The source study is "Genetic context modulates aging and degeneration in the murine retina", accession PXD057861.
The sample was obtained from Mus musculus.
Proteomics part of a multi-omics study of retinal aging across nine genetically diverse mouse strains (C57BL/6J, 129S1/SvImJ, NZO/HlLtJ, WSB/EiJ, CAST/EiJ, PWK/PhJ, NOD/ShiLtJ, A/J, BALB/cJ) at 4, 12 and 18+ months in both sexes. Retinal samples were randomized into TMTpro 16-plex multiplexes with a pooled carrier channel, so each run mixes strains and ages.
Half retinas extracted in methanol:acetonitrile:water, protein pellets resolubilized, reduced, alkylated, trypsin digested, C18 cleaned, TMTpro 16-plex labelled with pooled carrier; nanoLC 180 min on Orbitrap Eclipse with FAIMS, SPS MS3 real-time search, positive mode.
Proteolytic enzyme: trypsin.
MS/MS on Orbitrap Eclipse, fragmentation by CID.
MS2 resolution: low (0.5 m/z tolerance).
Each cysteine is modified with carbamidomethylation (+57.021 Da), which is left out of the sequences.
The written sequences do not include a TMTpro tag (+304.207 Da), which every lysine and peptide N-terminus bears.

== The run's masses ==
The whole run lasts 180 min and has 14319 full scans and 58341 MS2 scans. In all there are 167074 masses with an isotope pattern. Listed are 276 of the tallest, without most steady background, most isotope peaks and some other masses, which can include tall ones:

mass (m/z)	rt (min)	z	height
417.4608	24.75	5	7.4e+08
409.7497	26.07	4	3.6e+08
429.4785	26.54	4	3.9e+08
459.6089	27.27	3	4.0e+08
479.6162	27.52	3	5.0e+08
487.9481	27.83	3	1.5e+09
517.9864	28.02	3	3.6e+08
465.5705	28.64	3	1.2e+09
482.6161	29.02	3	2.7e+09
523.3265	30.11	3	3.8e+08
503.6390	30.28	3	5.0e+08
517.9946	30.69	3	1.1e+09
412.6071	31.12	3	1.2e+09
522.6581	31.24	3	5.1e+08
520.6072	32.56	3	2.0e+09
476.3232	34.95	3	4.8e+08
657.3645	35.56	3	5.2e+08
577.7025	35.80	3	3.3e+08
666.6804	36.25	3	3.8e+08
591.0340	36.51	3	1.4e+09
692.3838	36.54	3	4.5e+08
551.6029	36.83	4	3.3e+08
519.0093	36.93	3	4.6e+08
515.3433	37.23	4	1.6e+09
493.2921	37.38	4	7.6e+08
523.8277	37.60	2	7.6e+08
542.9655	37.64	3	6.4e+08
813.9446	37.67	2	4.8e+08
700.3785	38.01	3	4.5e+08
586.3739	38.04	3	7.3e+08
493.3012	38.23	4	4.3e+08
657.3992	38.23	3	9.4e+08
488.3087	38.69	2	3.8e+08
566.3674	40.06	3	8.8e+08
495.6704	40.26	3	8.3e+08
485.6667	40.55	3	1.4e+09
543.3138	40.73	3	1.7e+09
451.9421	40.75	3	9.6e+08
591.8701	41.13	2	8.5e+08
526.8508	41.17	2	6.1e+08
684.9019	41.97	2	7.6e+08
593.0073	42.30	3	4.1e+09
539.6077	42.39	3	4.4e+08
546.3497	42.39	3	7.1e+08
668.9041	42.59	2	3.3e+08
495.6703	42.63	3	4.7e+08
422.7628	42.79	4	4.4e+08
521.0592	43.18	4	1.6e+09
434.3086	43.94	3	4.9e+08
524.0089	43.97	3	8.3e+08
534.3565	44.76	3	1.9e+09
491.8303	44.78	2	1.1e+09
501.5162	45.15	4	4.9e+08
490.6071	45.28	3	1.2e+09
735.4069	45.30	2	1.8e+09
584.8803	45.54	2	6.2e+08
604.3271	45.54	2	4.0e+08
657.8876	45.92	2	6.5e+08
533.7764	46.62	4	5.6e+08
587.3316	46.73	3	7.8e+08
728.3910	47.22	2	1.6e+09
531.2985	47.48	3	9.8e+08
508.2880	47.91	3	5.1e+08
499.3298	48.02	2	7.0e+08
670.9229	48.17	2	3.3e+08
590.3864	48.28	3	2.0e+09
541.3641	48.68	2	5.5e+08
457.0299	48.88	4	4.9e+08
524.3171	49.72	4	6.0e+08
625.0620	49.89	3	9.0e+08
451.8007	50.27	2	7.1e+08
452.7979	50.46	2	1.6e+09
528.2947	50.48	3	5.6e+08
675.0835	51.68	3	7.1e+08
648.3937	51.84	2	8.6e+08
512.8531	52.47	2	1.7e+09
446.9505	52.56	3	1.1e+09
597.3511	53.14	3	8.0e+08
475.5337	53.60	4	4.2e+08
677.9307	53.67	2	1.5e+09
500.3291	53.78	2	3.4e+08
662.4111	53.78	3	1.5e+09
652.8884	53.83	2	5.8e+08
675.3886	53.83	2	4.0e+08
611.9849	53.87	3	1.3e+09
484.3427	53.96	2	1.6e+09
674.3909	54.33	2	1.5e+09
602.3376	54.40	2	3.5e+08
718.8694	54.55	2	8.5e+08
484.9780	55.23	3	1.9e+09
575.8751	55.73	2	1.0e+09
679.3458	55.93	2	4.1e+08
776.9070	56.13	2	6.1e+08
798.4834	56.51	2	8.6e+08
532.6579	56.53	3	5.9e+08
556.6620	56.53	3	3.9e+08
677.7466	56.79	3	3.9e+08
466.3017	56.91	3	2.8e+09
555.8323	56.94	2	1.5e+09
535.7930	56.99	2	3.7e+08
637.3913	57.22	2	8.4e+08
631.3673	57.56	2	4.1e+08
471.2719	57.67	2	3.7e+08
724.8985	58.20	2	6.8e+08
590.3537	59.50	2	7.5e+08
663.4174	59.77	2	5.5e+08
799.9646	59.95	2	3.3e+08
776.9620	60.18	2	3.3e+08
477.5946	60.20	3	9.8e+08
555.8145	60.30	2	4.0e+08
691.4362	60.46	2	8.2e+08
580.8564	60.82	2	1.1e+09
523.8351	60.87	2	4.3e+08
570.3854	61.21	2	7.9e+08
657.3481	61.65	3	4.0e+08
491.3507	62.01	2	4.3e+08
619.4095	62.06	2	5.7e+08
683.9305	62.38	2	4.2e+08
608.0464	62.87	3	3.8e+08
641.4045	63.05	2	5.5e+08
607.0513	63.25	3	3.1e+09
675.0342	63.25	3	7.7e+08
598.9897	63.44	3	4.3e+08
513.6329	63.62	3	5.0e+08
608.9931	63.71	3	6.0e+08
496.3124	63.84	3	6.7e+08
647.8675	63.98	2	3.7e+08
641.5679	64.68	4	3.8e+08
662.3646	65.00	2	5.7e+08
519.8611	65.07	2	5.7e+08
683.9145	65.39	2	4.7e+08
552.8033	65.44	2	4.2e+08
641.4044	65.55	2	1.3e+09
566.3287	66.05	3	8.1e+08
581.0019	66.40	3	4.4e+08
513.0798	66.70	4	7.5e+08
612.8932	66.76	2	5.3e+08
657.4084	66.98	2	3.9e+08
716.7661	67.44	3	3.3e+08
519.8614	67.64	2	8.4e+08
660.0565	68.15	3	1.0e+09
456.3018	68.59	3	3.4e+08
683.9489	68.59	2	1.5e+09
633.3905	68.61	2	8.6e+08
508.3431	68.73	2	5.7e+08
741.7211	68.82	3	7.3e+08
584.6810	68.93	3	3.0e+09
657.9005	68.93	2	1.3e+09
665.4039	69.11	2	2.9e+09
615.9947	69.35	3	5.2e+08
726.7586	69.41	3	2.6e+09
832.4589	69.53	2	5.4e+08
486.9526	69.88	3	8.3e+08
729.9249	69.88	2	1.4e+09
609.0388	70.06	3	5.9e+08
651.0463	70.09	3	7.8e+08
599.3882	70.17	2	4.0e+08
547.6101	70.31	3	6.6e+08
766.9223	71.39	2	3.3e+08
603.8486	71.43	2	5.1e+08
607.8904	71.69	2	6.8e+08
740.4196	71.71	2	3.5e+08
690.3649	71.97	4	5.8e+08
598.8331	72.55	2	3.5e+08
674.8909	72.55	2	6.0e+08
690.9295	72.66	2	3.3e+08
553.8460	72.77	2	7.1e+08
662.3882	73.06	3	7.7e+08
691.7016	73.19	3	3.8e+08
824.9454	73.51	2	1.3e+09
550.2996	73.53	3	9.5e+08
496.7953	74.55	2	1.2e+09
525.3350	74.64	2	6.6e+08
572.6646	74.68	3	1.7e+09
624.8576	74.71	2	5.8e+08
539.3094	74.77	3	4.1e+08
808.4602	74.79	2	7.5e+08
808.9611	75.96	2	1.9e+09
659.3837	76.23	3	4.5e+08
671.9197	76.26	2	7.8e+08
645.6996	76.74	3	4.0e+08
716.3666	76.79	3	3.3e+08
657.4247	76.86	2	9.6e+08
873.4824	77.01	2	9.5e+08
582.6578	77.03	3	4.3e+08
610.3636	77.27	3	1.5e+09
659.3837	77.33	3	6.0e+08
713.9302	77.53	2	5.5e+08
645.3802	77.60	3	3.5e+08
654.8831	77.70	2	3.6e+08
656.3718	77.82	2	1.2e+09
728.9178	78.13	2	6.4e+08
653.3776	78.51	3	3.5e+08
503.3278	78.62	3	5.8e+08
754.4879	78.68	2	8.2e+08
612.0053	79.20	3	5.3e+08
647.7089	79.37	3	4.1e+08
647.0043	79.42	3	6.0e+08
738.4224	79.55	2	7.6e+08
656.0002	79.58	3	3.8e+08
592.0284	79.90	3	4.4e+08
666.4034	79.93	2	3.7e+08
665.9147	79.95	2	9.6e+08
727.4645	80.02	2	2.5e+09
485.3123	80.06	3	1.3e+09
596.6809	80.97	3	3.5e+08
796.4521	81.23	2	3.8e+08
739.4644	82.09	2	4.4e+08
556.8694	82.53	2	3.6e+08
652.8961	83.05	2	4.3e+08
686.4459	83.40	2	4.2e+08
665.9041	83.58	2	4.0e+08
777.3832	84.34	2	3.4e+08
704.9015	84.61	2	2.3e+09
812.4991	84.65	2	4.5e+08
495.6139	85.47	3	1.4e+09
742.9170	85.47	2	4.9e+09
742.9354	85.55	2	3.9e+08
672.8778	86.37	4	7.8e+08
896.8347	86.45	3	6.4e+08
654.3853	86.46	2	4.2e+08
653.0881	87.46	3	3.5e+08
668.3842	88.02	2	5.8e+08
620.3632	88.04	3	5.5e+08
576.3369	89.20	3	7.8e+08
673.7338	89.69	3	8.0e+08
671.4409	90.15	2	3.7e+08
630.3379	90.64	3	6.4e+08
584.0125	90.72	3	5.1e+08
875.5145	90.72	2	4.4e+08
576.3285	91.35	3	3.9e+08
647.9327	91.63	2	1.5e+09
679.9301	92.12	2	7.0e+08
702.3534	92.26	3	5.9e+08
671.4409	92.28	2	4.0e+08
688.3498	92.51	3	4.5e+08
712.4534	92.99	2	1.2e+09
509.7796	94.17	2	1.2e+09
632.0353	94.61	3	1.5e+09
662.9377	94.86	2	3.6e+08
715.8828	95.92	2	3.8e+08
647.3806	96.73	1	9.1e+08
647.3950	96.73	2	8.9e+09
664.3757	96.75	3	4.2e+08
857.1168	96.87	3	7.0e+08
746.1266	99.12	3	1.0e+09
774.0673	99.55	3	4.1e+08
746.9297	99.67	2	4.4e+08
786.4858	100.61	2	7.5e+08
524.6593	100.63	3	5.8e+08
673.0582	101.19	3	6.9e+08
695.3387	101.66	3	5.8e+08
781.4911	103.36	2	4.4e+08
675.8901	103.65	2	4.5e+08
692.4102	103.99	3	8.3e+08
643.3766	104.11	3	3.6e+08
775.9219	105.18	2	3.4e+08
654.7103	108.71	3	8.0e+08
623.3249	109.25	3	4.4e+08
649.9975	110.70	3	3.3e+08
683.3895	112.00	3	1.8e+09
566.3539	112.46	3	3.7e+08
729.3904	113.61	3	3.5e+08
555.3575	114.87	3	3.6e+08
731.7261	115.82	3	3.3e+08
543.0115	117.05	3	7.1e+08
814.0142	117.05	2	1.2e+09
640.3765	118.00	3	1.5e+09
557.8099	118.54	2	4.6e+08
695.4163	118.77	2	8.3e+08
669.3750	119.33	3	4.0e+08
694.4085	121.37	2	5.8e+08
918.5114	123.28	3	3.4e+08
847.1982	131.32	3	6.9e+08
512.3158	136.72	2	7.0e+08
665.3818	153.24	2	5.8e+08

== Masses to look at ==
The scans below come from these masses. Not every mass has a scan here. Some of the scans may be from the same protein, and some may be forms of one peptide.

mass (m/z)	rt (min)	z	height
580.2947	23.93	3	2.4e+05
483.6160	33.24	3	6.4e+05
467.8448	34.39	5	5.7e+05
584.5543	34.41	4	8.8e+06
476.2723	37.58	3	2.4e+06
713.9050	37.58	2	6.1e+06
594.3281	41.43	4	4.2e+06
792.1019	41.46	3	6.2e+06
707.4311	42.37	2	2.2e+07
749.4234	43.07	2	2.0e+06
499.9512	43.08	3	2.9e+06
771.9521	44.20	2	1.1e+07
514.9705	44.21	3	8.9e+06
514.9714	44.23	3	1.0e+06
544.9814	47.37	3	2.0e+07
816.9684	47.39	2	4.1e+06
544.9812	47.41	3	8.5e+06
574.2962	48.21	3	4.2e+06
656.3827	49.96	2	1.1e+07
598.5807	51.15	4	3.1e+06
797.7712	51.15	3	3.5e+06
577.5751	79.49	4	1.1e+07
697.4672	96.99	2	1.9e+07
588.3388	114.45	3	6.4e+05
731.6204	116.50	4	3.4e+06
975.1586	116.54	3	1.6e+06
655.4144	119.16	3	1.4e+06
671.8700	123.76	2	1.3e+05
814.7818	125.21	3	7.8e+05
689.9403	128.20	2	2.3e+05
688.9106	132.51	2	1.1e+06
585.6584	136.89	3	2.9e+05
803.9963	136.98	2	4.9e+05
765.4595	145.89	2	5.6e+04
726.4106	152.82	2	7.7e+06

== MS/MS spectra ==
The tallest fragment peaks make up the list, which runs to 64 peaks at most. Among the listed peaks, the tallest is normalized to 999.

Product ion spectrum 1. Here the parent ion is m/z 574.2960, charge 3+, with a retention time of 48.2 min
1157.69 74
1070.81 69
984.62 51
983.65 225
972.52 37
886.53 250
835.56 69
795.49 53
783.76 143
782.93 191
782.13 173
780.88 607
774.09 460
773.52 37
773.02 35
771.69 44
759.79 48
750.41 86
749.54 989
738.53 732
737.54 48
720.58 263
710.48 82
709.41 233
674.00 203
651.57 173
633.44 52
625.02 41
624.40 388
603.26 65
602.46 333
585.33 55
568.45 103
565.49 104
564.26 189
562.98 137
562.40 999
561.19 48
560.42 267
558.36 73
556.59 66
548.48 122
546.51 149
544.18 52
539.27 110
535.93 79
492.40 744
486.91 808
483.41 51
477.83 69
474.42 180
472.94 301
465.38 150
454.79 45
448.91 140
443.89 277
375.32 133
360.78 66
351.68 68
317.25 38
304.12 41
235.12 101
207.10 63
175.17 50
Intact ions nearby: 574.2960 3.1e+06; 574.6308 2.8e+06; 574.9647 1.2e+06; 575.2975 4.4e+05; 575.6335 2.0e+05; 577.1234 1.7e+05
Labelled peaks: 175.17: y(1) +R, 375.32: y(3) +AE, 474.42: y(4) +V, 602.46: y(5) +Q, 749.54: y(6) +F, 886.53: y(7) +H, 443.89: y(7)²⁺, 983.65: y(8) +P, 492.40: y(8)²⁺, 1070.81: y(9) +S, 535.93: y(9)²⁺, 1157.69: y(10) +S, 465.38: b(1) +C, 651.57: b(3) +VS, 738.53: b(4) +S, 835.56: b(5) +P, 972.52: b(6) +H, 486.91: b(6)²⁺, 560.42: b(7)²⁺ +F, 624.40: b(8)²⁺ +Q, 674.00: b(9)²⁺ +V, 709.41: b(10)²⁺ +A, 774.09: b(11)²⁺ +E, 585.33: y(5)-NH3, 483.41: y(8)-H2O²⁺, 546.51: b(2)-H2O, 633.44: b(3)-H2O, 720.58: b(4)-H2O, 477.83: b(6)-H2O²⁺, 568.45: parent-H2O³⁺, 603.26: y(5) isotope, 750.41: y(6) isotope, 984.62: y(8) isotope
Call: CVSSPHFQVAER
Confidence: 99%
Protein: Serine/threonine-protein phosphatase 2A 56 kDa regulatory subunit (Ppp2r5d, Q7TNL5) (or a close relative)

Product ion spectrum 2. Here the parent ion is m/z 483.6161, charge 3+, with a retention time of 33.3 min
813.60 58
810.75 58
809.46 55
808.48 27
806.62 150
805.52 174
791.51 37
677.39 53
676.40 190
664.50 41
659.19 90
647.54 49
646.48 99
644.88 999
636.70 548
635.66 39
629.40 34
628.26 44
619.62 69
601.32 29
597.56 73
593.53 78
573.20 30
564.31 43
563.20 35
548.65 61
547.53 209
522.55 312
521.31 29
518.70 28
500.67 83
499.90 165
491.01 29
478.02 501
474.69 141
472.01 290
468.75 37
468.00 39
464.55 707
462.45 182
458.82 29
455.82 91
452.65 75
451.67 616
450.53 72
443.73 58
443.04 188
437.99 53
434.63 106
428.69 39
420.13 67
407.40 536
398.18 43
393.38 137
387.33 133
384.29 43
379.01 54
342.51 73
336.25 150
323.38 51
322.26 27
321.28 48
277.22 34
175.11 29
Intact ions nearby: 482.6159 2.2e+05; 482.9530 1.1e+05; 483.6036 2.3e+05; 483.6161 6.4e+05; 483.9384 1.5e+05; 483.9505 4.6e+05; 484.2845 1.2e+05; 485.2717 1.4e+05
Labelled peaks: 451.67: y(1) +K, 522.55: y(2) +A, 636.70: y(3) +N, 387.33: y(4)²⁺ +H, 547.53: b(2) +IE, 676.40: b(3) +E, 813.60: b(4) +H, 407.40: b(4)²⁺, 464.55: b(5)²⁺ +N, 499.90: b(6)²⁺ +A, 443.04: y(5)-H2O²⁺, 478.02: parent-H2O³⁺, 452.65: y(1) isotope, 548.65: b(2) isotope, 677.39: b(3) isotope
Call: IEEHNAK
Confidence: 90%
Protein: Ketohexokinase (Khk, P97328)

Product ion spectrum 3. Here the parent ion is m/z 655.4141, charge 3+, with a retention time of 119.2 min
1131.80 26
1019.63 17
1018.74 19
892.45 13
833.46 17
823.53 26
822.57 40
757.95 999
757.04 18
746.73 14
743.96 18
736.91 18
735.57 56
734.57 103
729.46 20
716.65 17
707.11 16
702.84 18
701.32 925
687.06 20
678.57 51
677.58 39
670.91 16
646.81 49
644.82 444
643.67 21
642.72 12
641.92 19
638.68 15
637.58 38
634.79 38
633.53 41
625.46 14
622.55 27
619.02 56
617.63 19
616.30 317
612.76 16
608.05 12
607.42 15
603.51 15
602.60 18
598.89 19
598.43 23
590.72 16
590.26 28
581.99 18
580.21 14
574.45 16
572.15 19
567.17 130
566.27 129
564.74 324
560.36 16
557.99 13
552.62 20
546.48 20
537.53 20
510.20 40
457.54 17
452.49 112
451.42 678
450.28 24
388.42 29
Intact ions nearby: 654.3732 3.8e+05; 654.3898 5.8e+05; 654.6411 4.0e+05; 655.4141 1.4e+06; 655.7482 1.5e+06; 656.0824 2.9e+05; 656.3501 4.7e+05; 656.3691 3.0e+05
Labelled peaks: 451.42: y(1) +K, 677.58: y(3) +LL, 734.57: y(4) +G, 687.06: y(10)²⁺, 822.57: b(5), 1131.80: b(8) +PVI, 566.27: b(8)²⁺, 616.30: b(9)²⁺ +V, 644.82: b(10)²⁺ +G, 701.32: b(11)²⁺ +L, 757.95: b(12)²⁺ +L, 452.49: y(1) isotope, 735.57: y(4) isotope, 823.53: b(5) isotope
Call: SSLTEPVIVGLLK
Confidence: 99%
Protein: Serine/threonine-protein phosphatase 2A 56 kDa regulatory subunit (Ppp2r5d, Q7TNL5)

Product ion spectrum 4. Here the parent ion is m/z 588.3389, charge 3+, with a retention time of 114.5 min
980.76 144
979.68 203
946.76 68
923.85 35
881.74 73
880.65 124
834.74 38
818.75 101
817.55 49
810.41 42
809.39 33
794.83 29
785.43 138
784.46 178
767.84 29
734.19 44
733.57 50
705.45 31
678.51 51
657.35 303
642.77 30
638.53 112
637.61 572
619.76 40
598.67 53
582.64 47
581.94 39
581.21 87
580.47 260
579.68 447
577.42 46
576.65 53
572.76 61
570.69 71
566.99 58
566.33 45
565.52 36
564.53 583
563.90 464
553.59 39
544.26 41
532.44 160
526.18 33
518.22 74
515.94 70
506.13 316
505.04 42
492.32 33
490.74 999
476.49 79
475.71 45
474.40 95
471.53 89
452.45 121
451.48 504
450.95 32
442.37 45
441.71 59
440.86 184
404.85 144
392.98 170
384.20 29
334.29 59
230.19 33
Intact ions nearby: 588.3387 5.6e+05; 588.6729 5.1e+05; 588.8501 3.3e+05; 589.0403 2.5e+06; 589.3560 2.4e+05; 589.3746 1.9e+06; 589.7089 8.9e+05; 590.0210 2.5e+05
Labelled peaks: 451.48: y(1) +K, 580.47: y(2) +E, 637.61: y(3) +G, 784.46: y(4) +F, 392.98: y(4)²⁺, 442.37: y(5)²⁺ +V, 515.94: y(6)²⁺ +F, 733.57: b(4), 880.65: b(5) +F, 440.86: b(5)²⁺, 979.68: b(6) +V, 490.74: b(6)²⁺, 563.90: b(7)²⁺ +F, 657.35: b(9)²⁺ +GE, 452.45: y(1) isotope, 638.53: y(3) isotope, 881.74: b(5) isotope, 980.76: b(6) isotope
Call: PSPFFVFGEK
Confidence: 99%
Protein: ATP-dependent RNA helicase A (Dhx9, O70133)

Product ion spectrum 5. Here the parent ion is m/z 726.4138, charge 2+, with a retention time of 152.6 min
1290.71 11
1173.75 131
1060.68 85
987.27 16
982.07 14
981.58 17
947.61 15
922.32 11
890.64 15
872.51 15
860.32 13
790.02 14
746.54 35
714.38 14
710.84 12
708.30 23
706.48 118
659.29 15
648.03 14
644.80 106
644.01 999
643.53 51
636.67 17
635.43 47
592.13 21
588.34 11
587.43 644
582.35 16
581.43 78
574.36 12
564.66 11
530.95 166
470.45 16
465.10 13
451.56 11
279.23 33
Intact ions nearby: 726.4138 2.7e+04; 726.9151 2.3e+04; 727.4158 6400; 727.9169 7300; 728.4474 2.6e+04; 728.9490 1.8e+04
Labelled peaks: 279.23: y(2) +LF, 746.54: y(7), 706.48: b(3) +TWN, 947.61: b(6) +PSG, 1060.68: b(7) +L, 1173.75: b(8) +L, 872.51: b(5)-H2O
Call: TWNPSGLLLF
Confidence: 90%
Protein: Contactin-associated protein-like 2 (Cntnap2, Q9CPW0)

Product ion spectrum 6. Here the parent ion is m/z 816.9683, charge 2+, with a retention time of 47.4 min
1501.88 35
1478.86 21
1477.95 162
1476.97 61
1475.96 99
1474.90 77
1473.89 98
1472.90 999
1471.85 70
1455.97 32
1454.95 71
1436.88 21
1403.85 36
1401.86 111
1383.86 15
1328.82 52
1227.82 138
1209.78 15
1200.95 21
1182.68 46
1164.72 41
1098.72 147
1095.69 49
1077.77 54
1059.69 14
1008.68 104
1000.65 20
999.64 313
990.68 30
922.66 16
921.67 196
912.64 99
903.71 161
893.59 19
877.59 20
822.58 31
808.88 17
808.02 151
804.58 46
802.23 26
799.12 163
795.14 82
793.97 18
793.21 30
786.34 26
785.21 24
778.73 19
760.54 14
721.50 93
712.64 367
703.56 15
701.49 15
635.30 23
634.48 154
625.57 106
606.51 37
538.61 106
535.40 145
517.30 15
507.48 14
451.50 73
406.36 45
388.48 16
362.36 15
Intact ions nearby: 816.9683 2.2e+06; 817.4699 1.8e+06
Labelled peaks: 451.50: y(1) +K, 538.61: y(2) +S, 625.57: y(3) +S, 712.64: y(4) +S, 912.64: y(6) +TV, 999.64: y(7) +S, 1098.72: y(8) +V, 1227.82: y(9) +E, 406.36: b(1) +T, 535.40: b(2) +E, 634.48: b(3) +V, 721.50: b(4) +S, 822.58: b(5) +T, 921.67: b(6) +V, 1008.68: b(7) +S, 1095.69: b(8) +S, 1182.68: b(9) +S, 1209.78: y(9)-H2O, 703.56: b(4)-H2O, 804.58: b(5)-H2O, 903.71: b(6)-H2O, 990.68: b(7)-H2O, 1077.77: b(8)-H2O, 1164.72: b(9)-H2O, 606.51: a(3), 808.02: parent-H2O²⁺, 635.30: b(3) isotope, 922.66: b(6) isotope, 1000.65: y(7) isotope
Call: TEVSTVSSSK
Confidence: 99%
Protein: Short-wave-sensitive opsin 1 (Opn1sw, P51491)

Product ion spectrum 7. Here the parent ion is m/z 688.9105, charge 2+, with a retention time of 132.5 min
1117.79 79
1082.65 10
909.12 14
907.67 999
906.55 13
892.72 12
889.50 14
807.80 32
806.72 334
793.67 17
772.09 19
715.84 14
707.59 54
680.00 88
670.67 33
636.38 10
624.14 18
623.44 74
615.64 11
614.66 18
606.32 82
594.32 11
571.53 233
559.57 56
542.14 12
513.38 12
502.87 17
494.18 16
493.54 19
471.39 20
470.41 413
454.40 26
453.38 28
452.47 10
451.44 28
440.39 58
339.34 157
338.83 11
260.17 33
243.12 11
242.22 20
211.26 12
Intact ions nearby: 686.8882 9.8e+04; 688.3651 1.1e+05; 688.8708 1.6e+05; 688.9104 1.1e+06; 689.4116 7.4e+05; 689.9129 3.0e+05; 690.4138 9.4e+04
Labelled peaks: 260.17: y(2) +QL, 470.41: y(4) +PL, 571.53: y(5) +T, 670.67: y(6) +V, 707.59: b(4), 806.72: b(5) +V, 907.67: b(6) +T, 1117.79: b(8) +PL, 453.38: y(4)-NH3, 680.00: parent-H2O²⁺, 471.39: y(4) isotope, 807.80: b(5) isotope
Call: GMTLVTPLQL
Confidence: 99%
Protein: ATP-dependent RNA helicase A (Dhx9, O70133)

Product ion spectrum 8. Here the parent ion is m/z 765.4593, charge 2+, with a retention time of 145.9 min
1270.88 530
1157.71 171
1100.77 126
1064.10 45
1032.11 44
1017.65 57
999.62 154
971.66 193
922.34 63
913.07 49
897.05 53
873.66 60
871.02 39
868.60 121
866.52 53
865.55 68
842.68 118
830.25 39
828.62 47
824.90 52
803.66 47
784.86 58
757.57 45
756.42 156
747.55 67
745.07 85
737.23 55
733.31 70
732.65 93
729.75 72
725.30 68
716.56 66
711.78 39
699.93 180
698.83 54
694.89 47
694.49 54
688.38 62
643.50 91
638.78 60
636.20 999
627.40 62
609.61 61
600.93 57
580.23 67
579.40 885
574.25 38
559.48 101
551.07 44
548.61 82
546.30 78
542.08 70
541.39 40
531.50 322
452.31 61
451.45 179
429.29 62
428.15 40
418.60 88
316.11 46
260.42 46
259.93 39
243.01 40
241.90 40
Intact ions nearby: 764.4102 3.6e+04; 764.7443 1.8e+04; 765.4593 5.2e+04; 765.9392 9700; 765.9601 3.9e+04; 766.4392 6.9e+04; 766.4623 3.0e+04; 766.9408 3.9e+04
Labelled peaks: 559.48: y(5), 688.38: y(6) +E, 999.62: y(9) +PTL, 531.50: b(2) +II, 842.68: b(5) +PTL, 971.66: b(6) +E, 1100.77: b(7) +E, 1157.71: b(8) +G, 1270.88: b(9) +L, 541.39: y(5)-H2O, 756.42: parent-H2O²⁺
Call: IIPTLEEGLQL
Confidence: 99%
Protein: Heterogeneous nuclear ribonucleoprotein K (Hnrnpk, P61979)

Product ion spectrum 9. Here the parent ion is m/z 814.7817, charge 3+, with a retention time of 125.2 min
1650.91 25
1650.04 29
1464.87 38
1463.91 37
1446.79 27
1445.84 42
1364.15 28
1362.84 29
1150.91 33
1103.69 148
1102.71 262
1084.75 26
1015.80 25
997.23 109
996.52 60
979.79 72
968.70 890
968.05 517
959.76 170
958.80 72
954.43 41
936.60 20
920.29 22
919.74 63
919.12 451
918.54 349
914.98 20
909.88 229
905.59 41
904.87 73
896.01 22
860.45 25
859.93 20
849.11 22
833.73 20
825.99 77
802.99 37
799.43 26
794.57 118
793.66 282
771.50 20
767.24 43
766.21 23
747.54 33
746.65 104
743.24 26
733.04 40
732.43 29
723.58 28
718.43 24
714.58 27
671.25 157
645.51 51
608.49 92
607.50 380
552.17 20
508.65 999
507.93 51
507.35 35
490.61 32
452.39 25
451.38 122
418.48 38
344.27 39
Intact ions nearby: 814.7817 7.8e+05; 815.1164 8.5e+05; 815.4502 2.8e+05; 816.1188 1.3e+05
Labelled peaks: 451.38: y(1) +K, 508.65: y(2) +G, 607.50: y(3) +V, 793.66: y(4) +W, 979.79: y(5) +W, 671.25: y(8)²⁺ +PYT, 714.58: y(9)²⁺ +S, 743.24: y(10)²⁺ +G, 849.11: y(12)²⁺ +PD, 418.48: b(1) +L, 645.51: b(3) +LN, 746.65: b(4) +T, 958.80: b(6) +PD, 1015.80: b(7) +G, 1102.71: b(8) +S, 1362.84: b(10) +PY, 1463.91: b(11) +T, 732.43: b(11)²⁺, 1650.04: b(12) +W, 918.54: b(13)²⁺ +W, 968.05: b(14)²⁺ +V, 1084.75: b(8)-H2O, 1445.84: b(11)-H2O, 723.58: b(11)-H2O²⁺, 909.88: b(13)-H2O²⁺, 452.39: y(1) isotope, 608.49: y(3) isotope, 747.54: b(4) isotope, 794.57: y(4) isotope, 1103.69: b(8) isotope, 1446.79: b(11)-H2O isotope, 1464.87: b(11) isotope, 1650.91: b(12) isotope
Call: LLNTPDGSPYTWWVGK
Confidence: 99%
Protein: Contactin-associated protein-like 2 (Cntnap2, Q9CPW0)

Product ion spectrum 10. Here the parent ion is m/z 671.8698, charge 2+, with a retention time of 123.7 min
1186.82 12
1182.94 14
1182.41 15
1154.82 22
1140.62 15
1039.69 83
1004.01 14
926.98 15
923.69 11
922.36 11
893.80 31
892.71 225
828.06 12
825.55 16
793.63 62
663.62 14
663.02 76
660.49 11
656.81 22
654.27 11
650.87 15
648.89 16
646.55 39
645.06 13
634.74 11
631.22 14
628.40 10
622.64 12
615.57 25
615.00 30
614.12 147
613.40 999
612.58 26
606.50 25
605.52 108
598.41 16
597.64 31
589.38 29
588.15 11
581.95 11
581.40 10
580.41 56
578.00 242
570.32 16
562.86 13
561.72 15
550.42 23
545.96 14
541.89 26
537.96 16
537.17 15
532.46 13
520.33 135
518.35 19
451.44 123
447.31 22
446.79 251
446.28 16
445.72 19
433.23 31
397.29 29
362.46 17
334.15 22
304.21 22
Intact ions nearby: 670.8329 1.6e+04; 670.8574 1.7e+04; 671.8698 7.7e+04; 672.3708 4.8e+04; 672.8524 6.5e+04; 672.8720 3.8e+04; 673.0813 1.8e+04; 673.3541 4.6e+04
Labelled peaks: 304.21: y(3) +DAV, 451.44: y(4) +F, 550.42: y(5) +V, 646.55: b(3) +NVQ, 793.63: b(4) +F, 892.71: b(5) +V, 1039.69: b(6) +F, 1154.82: b(7) +D, 663.02: parent-H2O²⁺, 893.80: b(5) isotope
Call: NVQFVFDAV
Confidence: 99%
Protein: Guanine nucleotide-binding protein G(i) subunit alpha-2 (Gnai2, P08752) (or a close relative)

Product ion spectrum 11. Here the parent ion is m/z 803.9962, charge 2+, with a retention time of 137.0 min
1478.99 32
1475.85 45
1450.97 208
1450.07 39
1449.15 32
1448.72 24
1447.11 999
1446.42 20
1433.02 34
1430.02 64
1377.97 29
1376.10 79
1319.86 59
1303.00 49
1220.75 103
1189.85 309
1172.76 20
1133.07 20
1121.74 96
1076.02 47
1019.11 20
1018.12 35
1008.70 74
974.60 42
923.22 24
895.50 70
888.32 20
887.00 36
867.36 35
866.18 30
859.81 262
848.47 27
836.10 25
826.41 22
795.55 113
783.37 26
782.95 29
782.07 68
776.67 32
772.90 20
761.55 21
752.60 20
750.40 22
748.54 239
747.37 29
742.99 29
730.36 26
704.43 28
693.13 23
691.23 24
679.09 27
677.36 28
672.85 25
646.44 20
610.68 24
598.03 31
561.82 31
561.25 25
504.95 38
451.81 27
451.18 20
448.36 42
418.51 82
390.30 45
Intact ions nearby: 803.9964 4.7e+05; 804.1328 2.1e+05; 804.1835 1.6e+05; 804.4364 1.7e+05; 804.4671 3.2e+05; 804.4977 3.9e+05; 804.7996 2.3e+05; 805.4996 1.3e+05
Labelled peaks: 859.81: y(7), 974.60: y(8) +D, 1189.85: y(10) +NT, 418.51: b(1) +I, 748.54: b(4) +NTD, 895.50: b(5) +F, 1008.70: b(6) +L, 1121.74: b(7) +L, 1220.75: b(8) +V, 1319.86: b(9) +V, 1433.02: b(10) +L, 1172.76: y(10)-NH3, 1303.00: b(9)-NH3, 390.30: a(1)
Call: INTDFLLVVLR
Confidence: 99%
Protein: ATP-dependent RNA helicase A (Dhx9, O70133)

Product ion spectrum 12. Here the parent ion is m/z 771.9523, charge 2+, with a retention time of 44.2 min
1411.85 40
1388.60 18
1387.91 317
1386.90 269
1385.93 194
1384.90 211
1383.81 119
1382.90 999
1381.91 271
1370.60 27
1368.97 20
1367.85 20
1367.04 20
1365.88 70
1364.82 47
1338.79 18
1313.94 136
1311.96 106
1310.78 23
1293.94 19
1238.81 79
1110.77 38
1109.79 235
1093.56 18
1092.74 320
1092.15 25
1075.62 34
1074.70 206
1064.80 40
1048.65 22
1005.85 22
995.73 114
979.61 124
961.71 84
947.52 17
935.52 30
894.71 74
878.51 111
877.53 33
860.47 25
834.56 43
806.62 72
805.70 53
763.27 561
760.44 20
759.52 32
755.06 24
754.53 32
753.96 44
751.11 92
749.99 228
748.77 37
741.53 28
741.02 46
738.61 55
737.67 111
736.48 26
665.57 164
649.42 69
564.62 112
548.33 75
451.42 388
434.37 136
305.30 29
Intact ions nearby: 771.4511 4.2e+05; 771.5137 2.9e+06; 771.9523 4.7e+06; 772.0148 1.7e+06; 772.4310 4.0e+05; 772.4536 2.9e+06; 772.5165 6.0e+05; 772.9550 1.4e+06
Labelled peaks: 451.42: y(1) +K, 564.62: y(2) +I, 665.57: y(3) +T, 894.71: y(5) +QT, 995.73: y(6) +T, 1109.79: y(7) +N, 434.37: b(1) +E, 548.33: b(2) +N, 649.42: b(3) +T, 878.51: b(5) +QT, 979.61: b(6) +T, 1092.74: b(7) +I, 759.52: b(4)-H2O, 860.47: b(5)-H2O, 961.71: b(6)-H2O, 1074.70: b(7)-H2O, 763.27: parent-H2O²⁺, 1093.56: b(7) isotope, 1110.77: y(7) isotope
Call: ENTQTTIK
Confidence: 99%
Protein: Heterogeneous nuclear ribonucleoprotein K (Hnrnpk, P61979)

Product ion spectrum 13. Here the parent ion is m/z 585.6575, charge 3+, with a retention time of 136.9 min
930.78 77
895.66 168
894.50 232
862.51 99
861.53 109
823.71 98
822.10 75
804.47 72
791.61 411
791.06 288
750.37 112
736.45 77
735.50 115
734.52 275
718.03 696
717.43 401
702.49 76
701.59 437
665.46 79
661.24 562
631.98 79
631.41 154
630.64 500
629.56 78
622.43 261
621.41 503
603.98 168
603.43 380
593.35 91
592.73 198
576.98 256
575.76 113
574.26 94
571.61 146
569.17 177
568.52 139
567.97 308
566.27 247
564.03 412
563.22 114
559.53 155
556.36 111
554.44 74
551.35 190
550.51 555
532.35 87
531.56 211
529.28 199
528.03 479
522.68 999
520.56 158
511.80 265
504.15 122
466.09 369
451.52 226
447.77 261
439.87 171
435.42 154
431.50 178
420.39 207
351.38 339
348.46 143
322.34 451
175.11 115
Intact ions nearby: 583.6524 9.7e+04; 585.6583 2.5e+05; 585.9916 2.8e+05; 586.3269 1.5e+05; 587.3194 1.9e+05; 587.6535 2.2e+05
Labelled peaks: 175.11: y(1) +R, 322.34: y(2) +F, 435.42: y(3) +I, 550.51: y(4) +D, 621.41: y(5) +A, 734.52: y(6) +L, 894.50: y(7) +C, 447.77: y(7)²⁺, 528.03: y(8)²⁺ +C, 563.22: y(9)²⁺ +A, 531.56: b(2) +LL, 630.64: b(3) +V, 701.59: b(4) +A, 861.53: b(5) +C, 567.97: b(7)²⁺ +CL, 603.43: b(8)²⁺ +A, 661.24: b(9)²⁺ +D, 717.43: b(10)²⁺ +I, 791.06: b(11)²⁺ +F, 554.44: y(9)-H2O²⁺, 551.35: y(4) isotope, 622.43: y(5) isotope, 702.49: b(4) isotope, 735.50: y(6) isotope, 895.66: y(7) isotope
Call: LLVACCLADIFR
Confidence: 99%
Protein: Sister chromatid cohesion protein PDS5 homolog B (Pds5b, Q4VA53) (or a close relative)

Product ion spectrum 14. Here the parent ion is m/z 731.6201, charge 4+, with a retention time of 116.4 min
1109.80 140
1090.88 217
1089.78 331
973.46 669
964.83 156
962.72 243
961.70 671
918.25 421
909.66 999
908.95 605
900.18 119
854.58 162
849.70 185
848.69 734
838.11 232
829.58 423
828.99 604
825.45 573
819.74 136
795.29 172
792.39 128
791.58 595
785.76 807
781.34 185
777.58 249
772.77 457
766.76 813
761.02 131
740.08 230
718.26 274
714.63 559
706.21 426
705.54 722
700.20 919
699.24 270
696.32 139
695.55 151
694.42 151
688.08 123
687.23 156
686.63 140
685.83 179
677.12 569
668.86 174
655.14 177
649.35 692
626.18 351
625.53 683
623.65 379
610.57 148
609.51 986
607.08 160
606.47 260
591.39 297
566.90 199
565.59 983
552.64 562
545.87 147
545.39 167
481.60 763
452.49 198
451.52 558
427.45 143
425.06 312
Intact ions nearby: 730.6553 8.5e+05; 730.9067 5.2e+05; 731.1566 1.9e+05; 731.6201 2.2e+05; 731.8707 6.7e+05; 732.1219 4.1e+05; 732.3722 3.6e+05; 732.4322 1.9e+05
Labelled peaks: 451.52: y(1) +K, 552.64: y(2) +T, 609.51: y(3) +G, 714.63: y(10)²⁺, 838.11: y(12)²⁺ +SC, 918.25: y(13)²⁺ +C, 565.59: b(2) +FI, 791.58: b(4) +PE, 848.69: b(5) +G, 961.70: b(6) +L, 1089.78: b(7) +Q, 777.58: b(11)²⁺, 740.08: b(10)-H2O²⁺, 610.57: y(3) isotope, 792.39: b(4) isotope, 849.70: b(5) isotope, 962.72: b(6) isotope, 1090.88: b(7) isotope
Call: FIPEGLQCSCGPDWYTVGTK
Confidence: 99%
Protein: Short-wave-sensitive opsin 1 (Opn1sw, P51491)

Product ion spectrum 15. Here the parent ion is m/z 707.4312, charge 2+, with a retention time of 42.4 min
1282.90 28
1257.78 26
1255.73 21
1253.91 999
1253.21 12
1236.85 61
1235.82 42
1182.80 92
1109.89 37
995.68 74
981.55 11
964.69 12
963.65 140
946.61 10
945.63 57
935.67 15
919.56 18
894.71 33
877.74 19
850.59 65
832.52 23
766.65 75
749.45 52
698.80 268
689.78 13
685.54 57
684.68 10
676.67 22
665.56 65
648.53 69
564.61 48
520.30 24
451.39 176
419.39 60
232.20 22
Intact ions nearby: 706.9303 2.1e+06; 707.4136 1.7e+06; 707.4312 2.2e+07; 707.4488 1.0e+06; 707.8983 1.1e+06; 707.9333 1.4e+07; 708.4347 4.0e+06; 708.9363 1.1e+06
Compared with scan 12, this peptide measures about 129.04 Da lighter. The peaks in common include scan 12's y(1), y(2), y(3), y(5) and y(6). Shifted by that mass: scan 12's b(2) to 419.39 (b(1) here), b(3) to 520.30 (b(2) here), b(5) to 749.45 (b(4) here), b(6) to 850.59 (b(5) here), b(7) to 963.65 (b(6) here).
Labelled peaks: 451.39: y(1) +K, 564.61: y(2) +I, 665.56: y(3) +T, 766.65: y(4) +T, 894.71: y(5) +Q, 995.68: y(6) +T, 419.39: b(1) +N, 520.30: b(2) +T, 749.45: b(4) +QT, 850.59: b(5) +T, 963.65: b(6) +I, 832.52: b(5)-H2O, 945.63: b(6)-H2O, 698.80: parent-H2O²⁺, 964.69: b(6) isotope
Call: NTQTTIK
Confidence: 99%
Protein: Heterogeneous nuclear ribonucleoprotein K (Hnrnpk, P61979)

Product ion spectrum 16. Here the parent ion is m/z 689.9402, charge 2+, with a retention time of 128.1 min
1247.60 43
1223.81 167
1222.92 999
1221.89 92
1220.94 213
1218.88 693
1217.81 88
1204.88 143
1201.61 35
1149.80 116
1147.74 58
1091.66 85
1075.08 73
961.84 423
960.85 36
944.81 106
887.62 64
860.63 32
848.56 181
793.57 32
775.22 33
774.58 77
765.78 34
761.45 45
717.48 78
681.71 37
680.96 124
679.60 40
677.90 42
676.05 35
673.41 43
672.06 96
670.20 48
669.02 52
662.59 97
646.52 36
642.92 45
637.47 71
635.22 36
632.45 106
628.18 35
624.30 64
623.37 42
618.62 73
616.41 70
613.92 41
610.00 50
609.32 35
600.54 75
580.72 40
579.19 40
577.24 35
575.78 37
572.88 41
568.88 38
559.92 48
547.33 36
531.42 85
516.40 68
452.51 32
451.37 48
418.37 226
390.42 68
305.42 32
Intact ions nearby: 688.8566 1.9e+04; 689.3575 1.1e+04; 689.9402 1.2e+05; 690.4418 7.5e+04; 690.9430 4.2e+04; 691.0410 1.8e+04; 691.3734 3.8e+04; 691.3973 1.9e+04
Labelled peaks: 662.59: y(6), 761.45: y(7) +V, 848.56: y(8) +S, 961.84: y(9) +L, 418.37: b(1) +L, 531.42: b(2) +L, 618.62: b(3) +S, 717.48: b(4) +V, 774.58: b(5) +G, 887.62: b(6) +L, 944.81: b(7) +G, 1091.66: b(8) +F, 1204.88: b(9) +L, 600.54: b(3)-H2O, 390.42: a(1), 680.96: parent-H2O²⁺
Call: LLSVGLGFLR
Confidence: 99%
Protein: Protein LYRIC (Mtdh, Q80WJ7)

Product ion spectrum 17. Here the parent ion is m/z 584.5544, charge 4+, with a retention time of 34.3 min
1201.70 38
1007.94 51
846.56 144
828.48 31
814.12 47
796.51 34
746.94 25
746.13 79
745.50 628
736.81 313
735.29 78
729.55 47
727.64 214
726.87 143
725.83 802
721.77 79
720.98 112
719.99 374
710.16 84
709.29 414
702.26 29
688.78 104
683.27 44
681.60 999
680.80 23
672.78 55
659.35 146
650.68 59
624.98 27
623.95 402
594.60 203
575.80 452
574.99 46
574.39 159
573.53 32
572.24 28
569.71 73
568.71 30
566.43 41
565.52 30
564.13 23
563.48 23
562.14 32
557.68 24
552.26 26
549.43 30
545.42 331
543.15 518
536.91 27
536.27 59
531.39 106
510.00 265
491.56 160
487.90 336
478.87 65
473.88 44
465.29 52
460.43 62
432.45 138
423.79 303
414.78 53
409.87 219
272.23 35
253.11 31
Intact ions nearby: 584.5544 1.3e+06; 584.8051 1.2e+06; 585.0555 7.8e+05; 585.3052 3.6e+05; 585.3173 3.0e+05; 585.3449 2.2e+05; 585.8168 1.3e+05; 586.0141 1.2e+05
Labelled peaks: 272.23: y(2) +PR, 460.43: y(5)²⁺ +SQK, 510.00: y(6)²⁺ +V, 574.39: y(7)²⁺ +E, 623.95: y(8)²⁺ +V, 745.50: y(10)²⁺ +QD, 814.12: y(11)²⁺ +H, 543.15: y(11)³⁺, 465.29: b(1) +C, 594.60: b(2) +E, 846.56: b(4) +DH, 423.79: b(4)²⁺, 487.90: b(5)²⁺ +Q, 545.42: b(6)²⁺ +D, 659.35: b(8)²⁺ +VE, 688.78: b(12)³⁺, 491.56: y(10)-H2O³⁺, 828.48: b(4)-H2O, 566.43: a(2), 681.60: y(9)²⁺ or a(3), 709.29: b(9)²⁺ or b(3)
Call: CEDHQDVEVSQKPR
Confidence: 99%
Protein: LBH domain containing 1 (Lbhd1, A0A087WPA0)

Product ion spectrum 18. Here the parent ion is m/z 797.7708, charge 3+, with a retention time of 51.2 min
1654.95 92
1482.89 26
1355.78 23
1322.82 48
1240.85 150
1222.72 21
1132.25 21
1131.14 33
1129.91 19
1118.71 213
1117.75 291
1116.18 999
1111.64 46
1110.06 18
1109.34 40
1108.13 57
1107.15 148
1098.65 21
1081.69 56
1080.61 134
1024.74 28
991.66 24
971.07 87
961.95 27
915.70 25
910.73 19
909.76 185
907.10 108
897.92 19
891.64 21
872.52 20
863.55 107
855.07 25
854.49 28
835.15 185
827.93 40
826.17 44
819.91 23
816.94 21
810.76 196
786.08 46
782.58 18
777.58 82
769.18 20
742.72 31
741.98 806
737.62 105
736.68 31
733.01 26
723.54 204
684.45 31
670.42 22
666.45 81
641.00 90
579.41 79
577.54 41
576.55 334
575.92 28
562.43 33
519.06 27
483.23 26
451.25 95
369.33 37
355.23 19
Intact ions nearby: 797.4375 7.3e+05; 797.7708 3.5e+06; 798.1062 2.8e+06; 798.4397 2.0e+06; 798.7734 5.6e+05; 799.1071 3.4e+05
Labelled peaks: 451.25: y(1) +K, 579.41: y(2) +Q, 666.45: y(3) +S, 723.54: y(4) +G, 810.76: y(5) +S, 909.76: y(6) +V, 1024.74: y(7) +D, 1111.64: y(8) +S, 1240.85: y(9) +E, 1355.78: y(10) +D, 1654.95: y(13) +PMA, 827.93: y(13)²⁺, 737.62: b(1) +K, 369.33: b(1)²⁺, 519.06: b(4)²⁺ +PMA, 576.55: b(5)²⁺ +D, 641.00: b(6)²⁺ +E, 684.45: b(7)²⁺ +S, 1482.89: b(8) +D, 741.98: b(8)²⁺, 835.15: b(10)²⁺ +VS, 863.55: b(11)²⁺ +G, 907.10: b(12)²⁺ +S, 971.07: b(13)²⁺ +Q, 562.43: y(2)-NH3, 891.64: y(6)-H2O, 1222.72: y(9)-H2O, 733.01: b(8)-H2O²⁺, 826.17: b(10)-H2O²⁺, 910.73: y(6) isotope
Call: KPMADESDVSGSQK
Confidence: 99%
Protein: Short-wave-sensitive opsin 1 (Opn1sw, P51491)

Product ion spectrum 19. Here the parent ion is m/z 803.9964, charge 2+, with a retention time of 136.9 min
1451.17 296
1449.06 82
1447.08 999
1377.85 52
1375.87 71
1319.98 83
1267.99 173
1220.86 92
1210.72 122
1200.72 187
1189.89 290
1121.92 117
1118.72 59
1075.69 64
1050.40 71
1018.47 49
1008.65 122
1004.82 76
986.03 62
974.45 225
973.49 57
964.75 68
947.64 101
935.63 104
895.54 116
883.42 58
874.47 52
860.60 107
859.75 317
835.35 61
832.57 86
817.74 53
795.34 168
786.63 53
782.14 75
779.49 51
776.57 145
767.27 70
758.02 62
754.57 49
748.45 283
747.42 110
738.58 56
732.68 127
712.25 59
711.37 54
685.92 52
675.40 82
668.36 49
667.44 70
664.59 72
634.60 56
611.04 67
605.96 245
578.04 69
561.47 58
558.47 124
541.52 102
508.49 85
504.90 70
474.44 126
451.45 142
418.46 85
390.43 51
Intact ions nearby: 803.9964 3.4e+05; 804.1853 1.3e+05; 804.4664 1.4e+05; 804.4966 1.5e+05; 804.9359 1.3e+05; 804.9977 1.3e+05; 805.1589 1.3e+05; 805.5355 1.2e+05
The same precursor as scan 11 and at about the same time. Shared peaks include scan 11's b(4), b(5), b(6), b(7), b(8), b(9), y(7) and y(10).
Labelled peaks: 859.75: y(7), 1075.69: y(9) +TD, 1189.89: y(10) +N, 418.46: b(1) +I, 748.45: b(4) +NTD, 895.54: b(5) +F, 1008.65: b(6) +L, 1121.92: b(7) +L, 1220.86: b(8) +V, 1319.98: b(9) +V, 390.43: a(1), 795.34: parent-H2O²⁺, 860.60: y(7) isotope
Call: INTDFLLVVLR
Confidence: 99%
Protein: ATP-dependent RNA helicase A (Dhx9, O70133)

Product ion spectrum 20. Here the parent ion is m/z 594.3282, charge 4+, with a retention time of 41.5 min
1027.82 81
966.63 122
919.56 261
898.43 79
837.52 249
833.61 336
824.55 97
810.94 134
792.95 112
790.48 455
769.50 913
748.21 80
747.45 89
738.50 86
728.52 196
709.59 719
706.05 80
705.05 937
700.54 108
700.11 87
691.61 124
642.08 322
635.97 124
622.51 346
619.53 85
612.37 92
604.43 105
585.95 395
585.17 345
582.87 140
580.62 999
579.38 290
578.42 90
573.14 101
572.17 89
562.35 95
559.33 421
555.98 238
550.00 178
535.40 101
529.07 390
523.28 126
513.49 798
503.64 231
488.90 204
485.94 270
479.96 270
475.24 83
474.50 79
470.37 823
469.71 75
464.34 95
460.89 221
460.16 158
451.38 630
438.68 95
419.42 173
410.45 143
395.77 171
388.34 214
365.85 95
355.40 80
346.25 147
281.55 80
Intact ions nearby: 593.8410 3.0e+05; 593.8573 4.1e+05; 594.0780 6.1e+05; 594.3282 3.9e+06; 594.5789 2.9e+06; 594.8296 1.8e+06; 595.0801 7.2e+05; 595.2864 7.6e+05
Labelled peaks: 451.38: y(1) +K, 580.62: y(2) +E, 709.59: y(3) +E, 355.40: y(3)²⁺, 837.52: y(4) +Q, 419.42: y(4)²⁺, 966.63: y(5) +E, 700.11: y(6)²⁺ +K, 728.52: y(7)²⁺ +G, 792.95: y(8)²⁺ +E, 529.07: y(8)³⁺, 585.17: y(10)³⁺ +PA, 535.40: b(2) +TE, 622.51: b(3) +S, 790.48: b(5) +PA, 919.56: b(6) +E, 488.90: b(7)²⁺ +G, 705.05: b(8)²⁺ +K, 769.50: b(9)²⁺ +E, 833.61: b(10)²⁺ +Q, 898.43: b(11)²⁺ +E, 604.43: b(3)-H2O, 824.55: b(10)-H2O²⁺
Call: TESPAEGKEQEEK
Confidence: 99%
Protein: Matrin-3 (Matr3, Q8K310)

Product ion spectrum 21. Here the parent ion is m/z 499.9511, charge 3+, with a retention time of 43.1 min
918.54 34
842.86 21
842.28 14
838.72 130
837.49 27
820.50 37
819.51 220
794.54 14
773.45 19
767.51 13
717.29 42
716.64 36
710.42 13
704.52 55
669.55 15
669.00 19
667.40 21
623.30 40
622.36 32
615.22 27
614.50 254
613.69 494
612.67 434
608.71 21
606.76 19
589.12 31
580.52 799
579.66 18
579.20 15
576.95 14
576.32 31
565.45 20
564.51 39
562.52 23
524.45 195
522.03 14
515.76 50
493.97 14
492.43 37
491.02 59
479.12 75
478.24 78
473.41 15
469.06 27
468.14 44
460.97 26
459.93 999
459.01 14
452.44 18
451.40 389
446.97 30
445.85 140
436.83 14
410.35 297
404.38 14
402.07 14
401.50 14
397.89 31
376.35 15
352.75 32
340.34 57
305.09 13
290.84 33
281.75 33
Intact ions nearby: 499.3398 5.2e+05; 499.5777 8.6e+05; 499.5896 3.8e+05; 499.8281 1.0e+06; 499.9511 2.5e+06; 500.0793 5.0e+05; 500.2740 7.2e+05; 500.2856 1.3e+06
Labelled peaks: 451.40: y(1) +K, 580.52: y(2) +E, 290.84: y(2)²⁺, 340.34: y(3)²⁺ +V, 794.54: y(4) +D, 397.89: y(4)²⁺, 576.32: b(3) +AAE, 704.52: b(4) +Q, 352.75: b(4)²⁺, 819.51: b(5) +D, 410.35: b(5)²⁺, 918.54: b(6) +V, 459.93: b(6)²⁺, 524.45: b(7)²⁺ +E, 452.44: y(1) isotope, 820.50: b(5) isotope
Call: AAEQDVEK
Confidence: 99%
Protein: Large ribosomal subunit protein eL13 (Rpl13, P47963)

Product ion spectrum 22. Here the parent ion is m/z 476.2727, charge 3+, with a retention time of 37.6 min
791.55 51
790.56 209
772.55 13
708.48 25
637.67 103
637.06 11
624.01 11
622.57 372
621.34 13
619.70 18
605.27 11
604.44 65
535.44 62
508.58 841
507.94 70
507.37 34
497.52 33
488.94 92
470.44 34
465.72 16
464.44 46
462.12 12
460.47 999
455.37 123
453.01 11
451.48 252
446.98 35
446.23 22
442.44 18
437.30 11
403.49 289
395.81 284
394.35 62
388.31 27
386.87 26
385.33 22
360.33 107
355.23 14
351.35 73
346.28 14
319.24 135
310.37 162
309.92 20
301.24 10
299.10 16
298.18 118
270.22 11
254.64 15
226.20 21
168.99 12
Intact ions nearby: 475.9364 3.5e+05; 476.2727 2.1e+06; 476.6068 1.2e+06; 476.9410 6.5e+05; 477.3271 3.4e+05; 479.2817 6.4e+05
Compared with scan 20, this peptide measures about 947.49 Da lighter. Recurring here: that scan's b(2), b(3), b(5), b(7)²⁺ and y(1). Moved by the same mass, divided by the ion's charge: scan 20's b(10)²⁺ to 360.33 (b(4)²⁺ here), y(8)²⁺ to 319.24 (y(3)²⁺ here).
Labelled peaks: 451.48: y(1) +K, 508.58: y(2) +G, 637.67: y(3) +E, 319.24: y(3)²⁺, 708.48: y(4) +A, 403.49: y(5)²⁺ +P, 446.98: y(6)²⁺ +S, 535.44: b(2) +TE, 622.57: b(3) +S, 360.33: b(4)²⁺ +P, 790.56: b(5) +A, 395.81: b(5)²⁺, 460.47: b(6)²⁺ +E, 488.94: b(7)²⁺ +G, 394.35: y(5)-H2O²⁺, 604.44: b(3)-H2O, 351.35: b(4)-H2O²⁺, 386.87: b(5)-H2O²⁺, 507.37: a(2), 605.27: b(3)-H2O isotope, 791.55: b(5) isotope
Call: TESPAEGK
Confidence: 99%
Protein: Matrin-3 (Matr3, Q8K310)

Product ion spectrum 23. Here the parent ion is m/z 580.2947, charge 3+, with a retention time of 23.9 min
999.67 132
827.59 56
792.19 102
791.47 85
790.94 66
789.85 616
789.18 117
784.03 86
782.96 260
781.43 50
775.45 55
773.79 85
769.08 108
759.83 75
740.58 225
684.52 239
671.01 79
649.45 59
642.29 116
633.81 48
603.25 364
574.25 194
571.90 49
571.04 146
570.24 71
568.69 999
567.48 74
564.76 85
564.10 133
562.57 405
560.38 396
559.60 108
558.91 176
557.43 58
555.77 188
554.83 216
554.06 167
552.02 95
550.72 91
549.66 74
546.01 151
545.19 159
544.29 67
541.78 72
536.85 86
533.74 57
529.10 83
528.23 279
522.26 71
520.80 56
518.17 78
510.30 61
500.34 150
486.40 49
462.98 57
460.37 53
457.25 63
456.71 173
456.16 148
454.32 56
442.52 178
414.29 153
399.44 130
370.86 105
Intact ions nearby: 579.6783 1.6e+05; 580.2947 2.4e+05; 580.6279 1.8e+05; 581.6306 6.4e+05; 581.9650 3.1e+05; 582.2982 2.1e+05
Labelled peaks: 399.44: y(3) +SHR, 603.25: y(5) +FG, 740.58: y(6) +H, 370.86: y(6)²⁺, 827.59: y(7) +S, 649.45: y(11)²⁺, 442.52: b(1) +H, 684.52: b(3) +LE, 999.67: b(6) +NNS, 500.34: b(6)²⁺, 568.69: b(7)²⁺ +H, 671.01: b(9)²⁺ +FG, 782.96: b(11)²⁺ +SH, 414.29: y(7)²⁺ or a(1)
Call: HLENNSHFGSHR
Confidence: 99%
Protein: ATP-dependent RNA helicase A (Dhx9, O70133)

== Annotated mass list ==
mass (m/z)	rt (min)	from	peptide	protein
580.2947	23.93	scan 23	HLENNSHFGSHR	Dhx9
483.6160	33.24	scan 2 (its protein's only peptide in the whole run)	IEEHNAK	Khk (rests on one peptide)
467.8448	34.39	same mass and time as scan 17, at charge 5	CEDHQDVEVSQKPR	Lbhd1
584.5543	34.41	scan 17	CEDHQDVEVSQKPR	Lbhd1
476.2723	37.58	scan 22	TESPAEGK	Matr3
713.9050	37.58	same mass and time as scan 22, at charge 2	TESPAEGK	Matr3
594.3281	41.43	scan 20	TESPAEGKEQEEK	Matr3
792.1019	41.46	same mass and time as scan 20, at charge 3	TESPAEGKEQEEK	Matr3
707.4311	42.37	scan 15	NTQTTIK	Hnrnpk
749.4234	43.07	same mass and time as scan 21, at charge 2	AAEQDVEK	Rpl13
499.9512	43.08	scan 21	AAEQDVEK	Rpl13
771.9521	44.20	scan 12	ENTQTTIK	Hnrnpk
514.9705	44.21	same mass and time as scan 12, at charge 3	ENTQTTIK	Hnrnpk
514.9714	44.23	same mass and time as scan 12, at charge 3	ENTQTTIK	Hnrnpk
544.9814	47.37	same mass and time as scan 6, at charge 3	TEVSTVSSSK	Opn1sw
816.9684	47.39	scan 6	TEVSTVSSSK	Opn1sw
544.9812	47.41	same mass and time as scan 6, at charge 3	TEVSTVSSSK	Opn1sw
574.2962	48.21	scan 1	CVSSPHFQVAER	Ppp2r5d (or a close relative)
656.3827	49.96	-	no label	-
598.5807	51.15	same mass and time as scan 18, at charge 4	KPMADESDVSGSQK	Opn1sw
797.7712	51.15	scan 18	KPMADESDVSGSQK	Opn1sw
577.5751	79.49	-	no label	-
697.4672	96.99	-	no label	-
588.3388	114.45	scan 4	PSPFFVFGEK	Dhx9
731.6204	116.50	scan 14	FIPEGLQCSCGPDWYTVGTK	Opn1sw
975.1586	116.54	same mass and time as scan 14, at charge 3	FIPEGLQCSCGPDWYTVGTK	Opn1sw
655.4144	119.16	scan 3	SSLTEPVIVGLLK	Ppp2r5d
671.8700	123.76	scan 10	NVQFVFDAV	Gnai2 (or a close relative)
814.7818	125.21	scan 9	LLNTPDGSPYTWWVGK	Cntnap2
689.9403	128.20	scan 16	LLSVGLGFLR	Mtdh
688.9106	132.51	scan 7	GMTLVTPLQL	Dhx9
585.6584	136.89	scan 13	LLVACCLADIFR	Pds5b (or a close relative)
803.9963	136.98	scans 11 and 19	INTDFLLVVLR	Dhx9
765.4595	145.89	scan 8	IIPTLEEGLQL	Hnrnpk
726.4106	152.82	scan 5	TWNPSGLLLF	Cntnap2

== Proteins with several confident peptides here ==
- Scans 1 and 3: 2 peptides of Serine/threonine-protein phosphatase 2A 56 kDa regulatory subunit (Ppp2r5d, Q7TNL5). These scans cover residues 348-360 and 403-414 of its 595 residues. 1 of the peptides could also come from a close relative.
- Scans 4, 7, 11, 19 and 23: 4 peptides of ATP-dependent RNA helicase A (Dhx9, O70133). These scans cover residues 520-530, 671-682, 1041-1050 and 1060-1069 of its 1380 residues.
- Scans 5 and 9: 2 peptides of Contactin-associated protein-like 2 (Cntnap2, Q9CPW0). These scans cover residues 403-412 and 695-710 of its 1332 residues.
- Scans 6, 14 and 18: 3 peptides of Short-wave-sensitive opsin 1 (Opn1sw, P51491). These scans cover residues 173-192 and 319-342 of its 346 residues.
- Scans 8, 12 and 15: 3 peptides of Heterogeneous nuclear ribonucleoprotein K (Hnrnpk, P61979). These scans cover residues 104-114 and 172-179 of its 463 residues.
- Scans 20 and 22: 2 peptides of Matrin-3 (Matr3, Q8K310). These scans cover residues 617-629 of its 846 residues.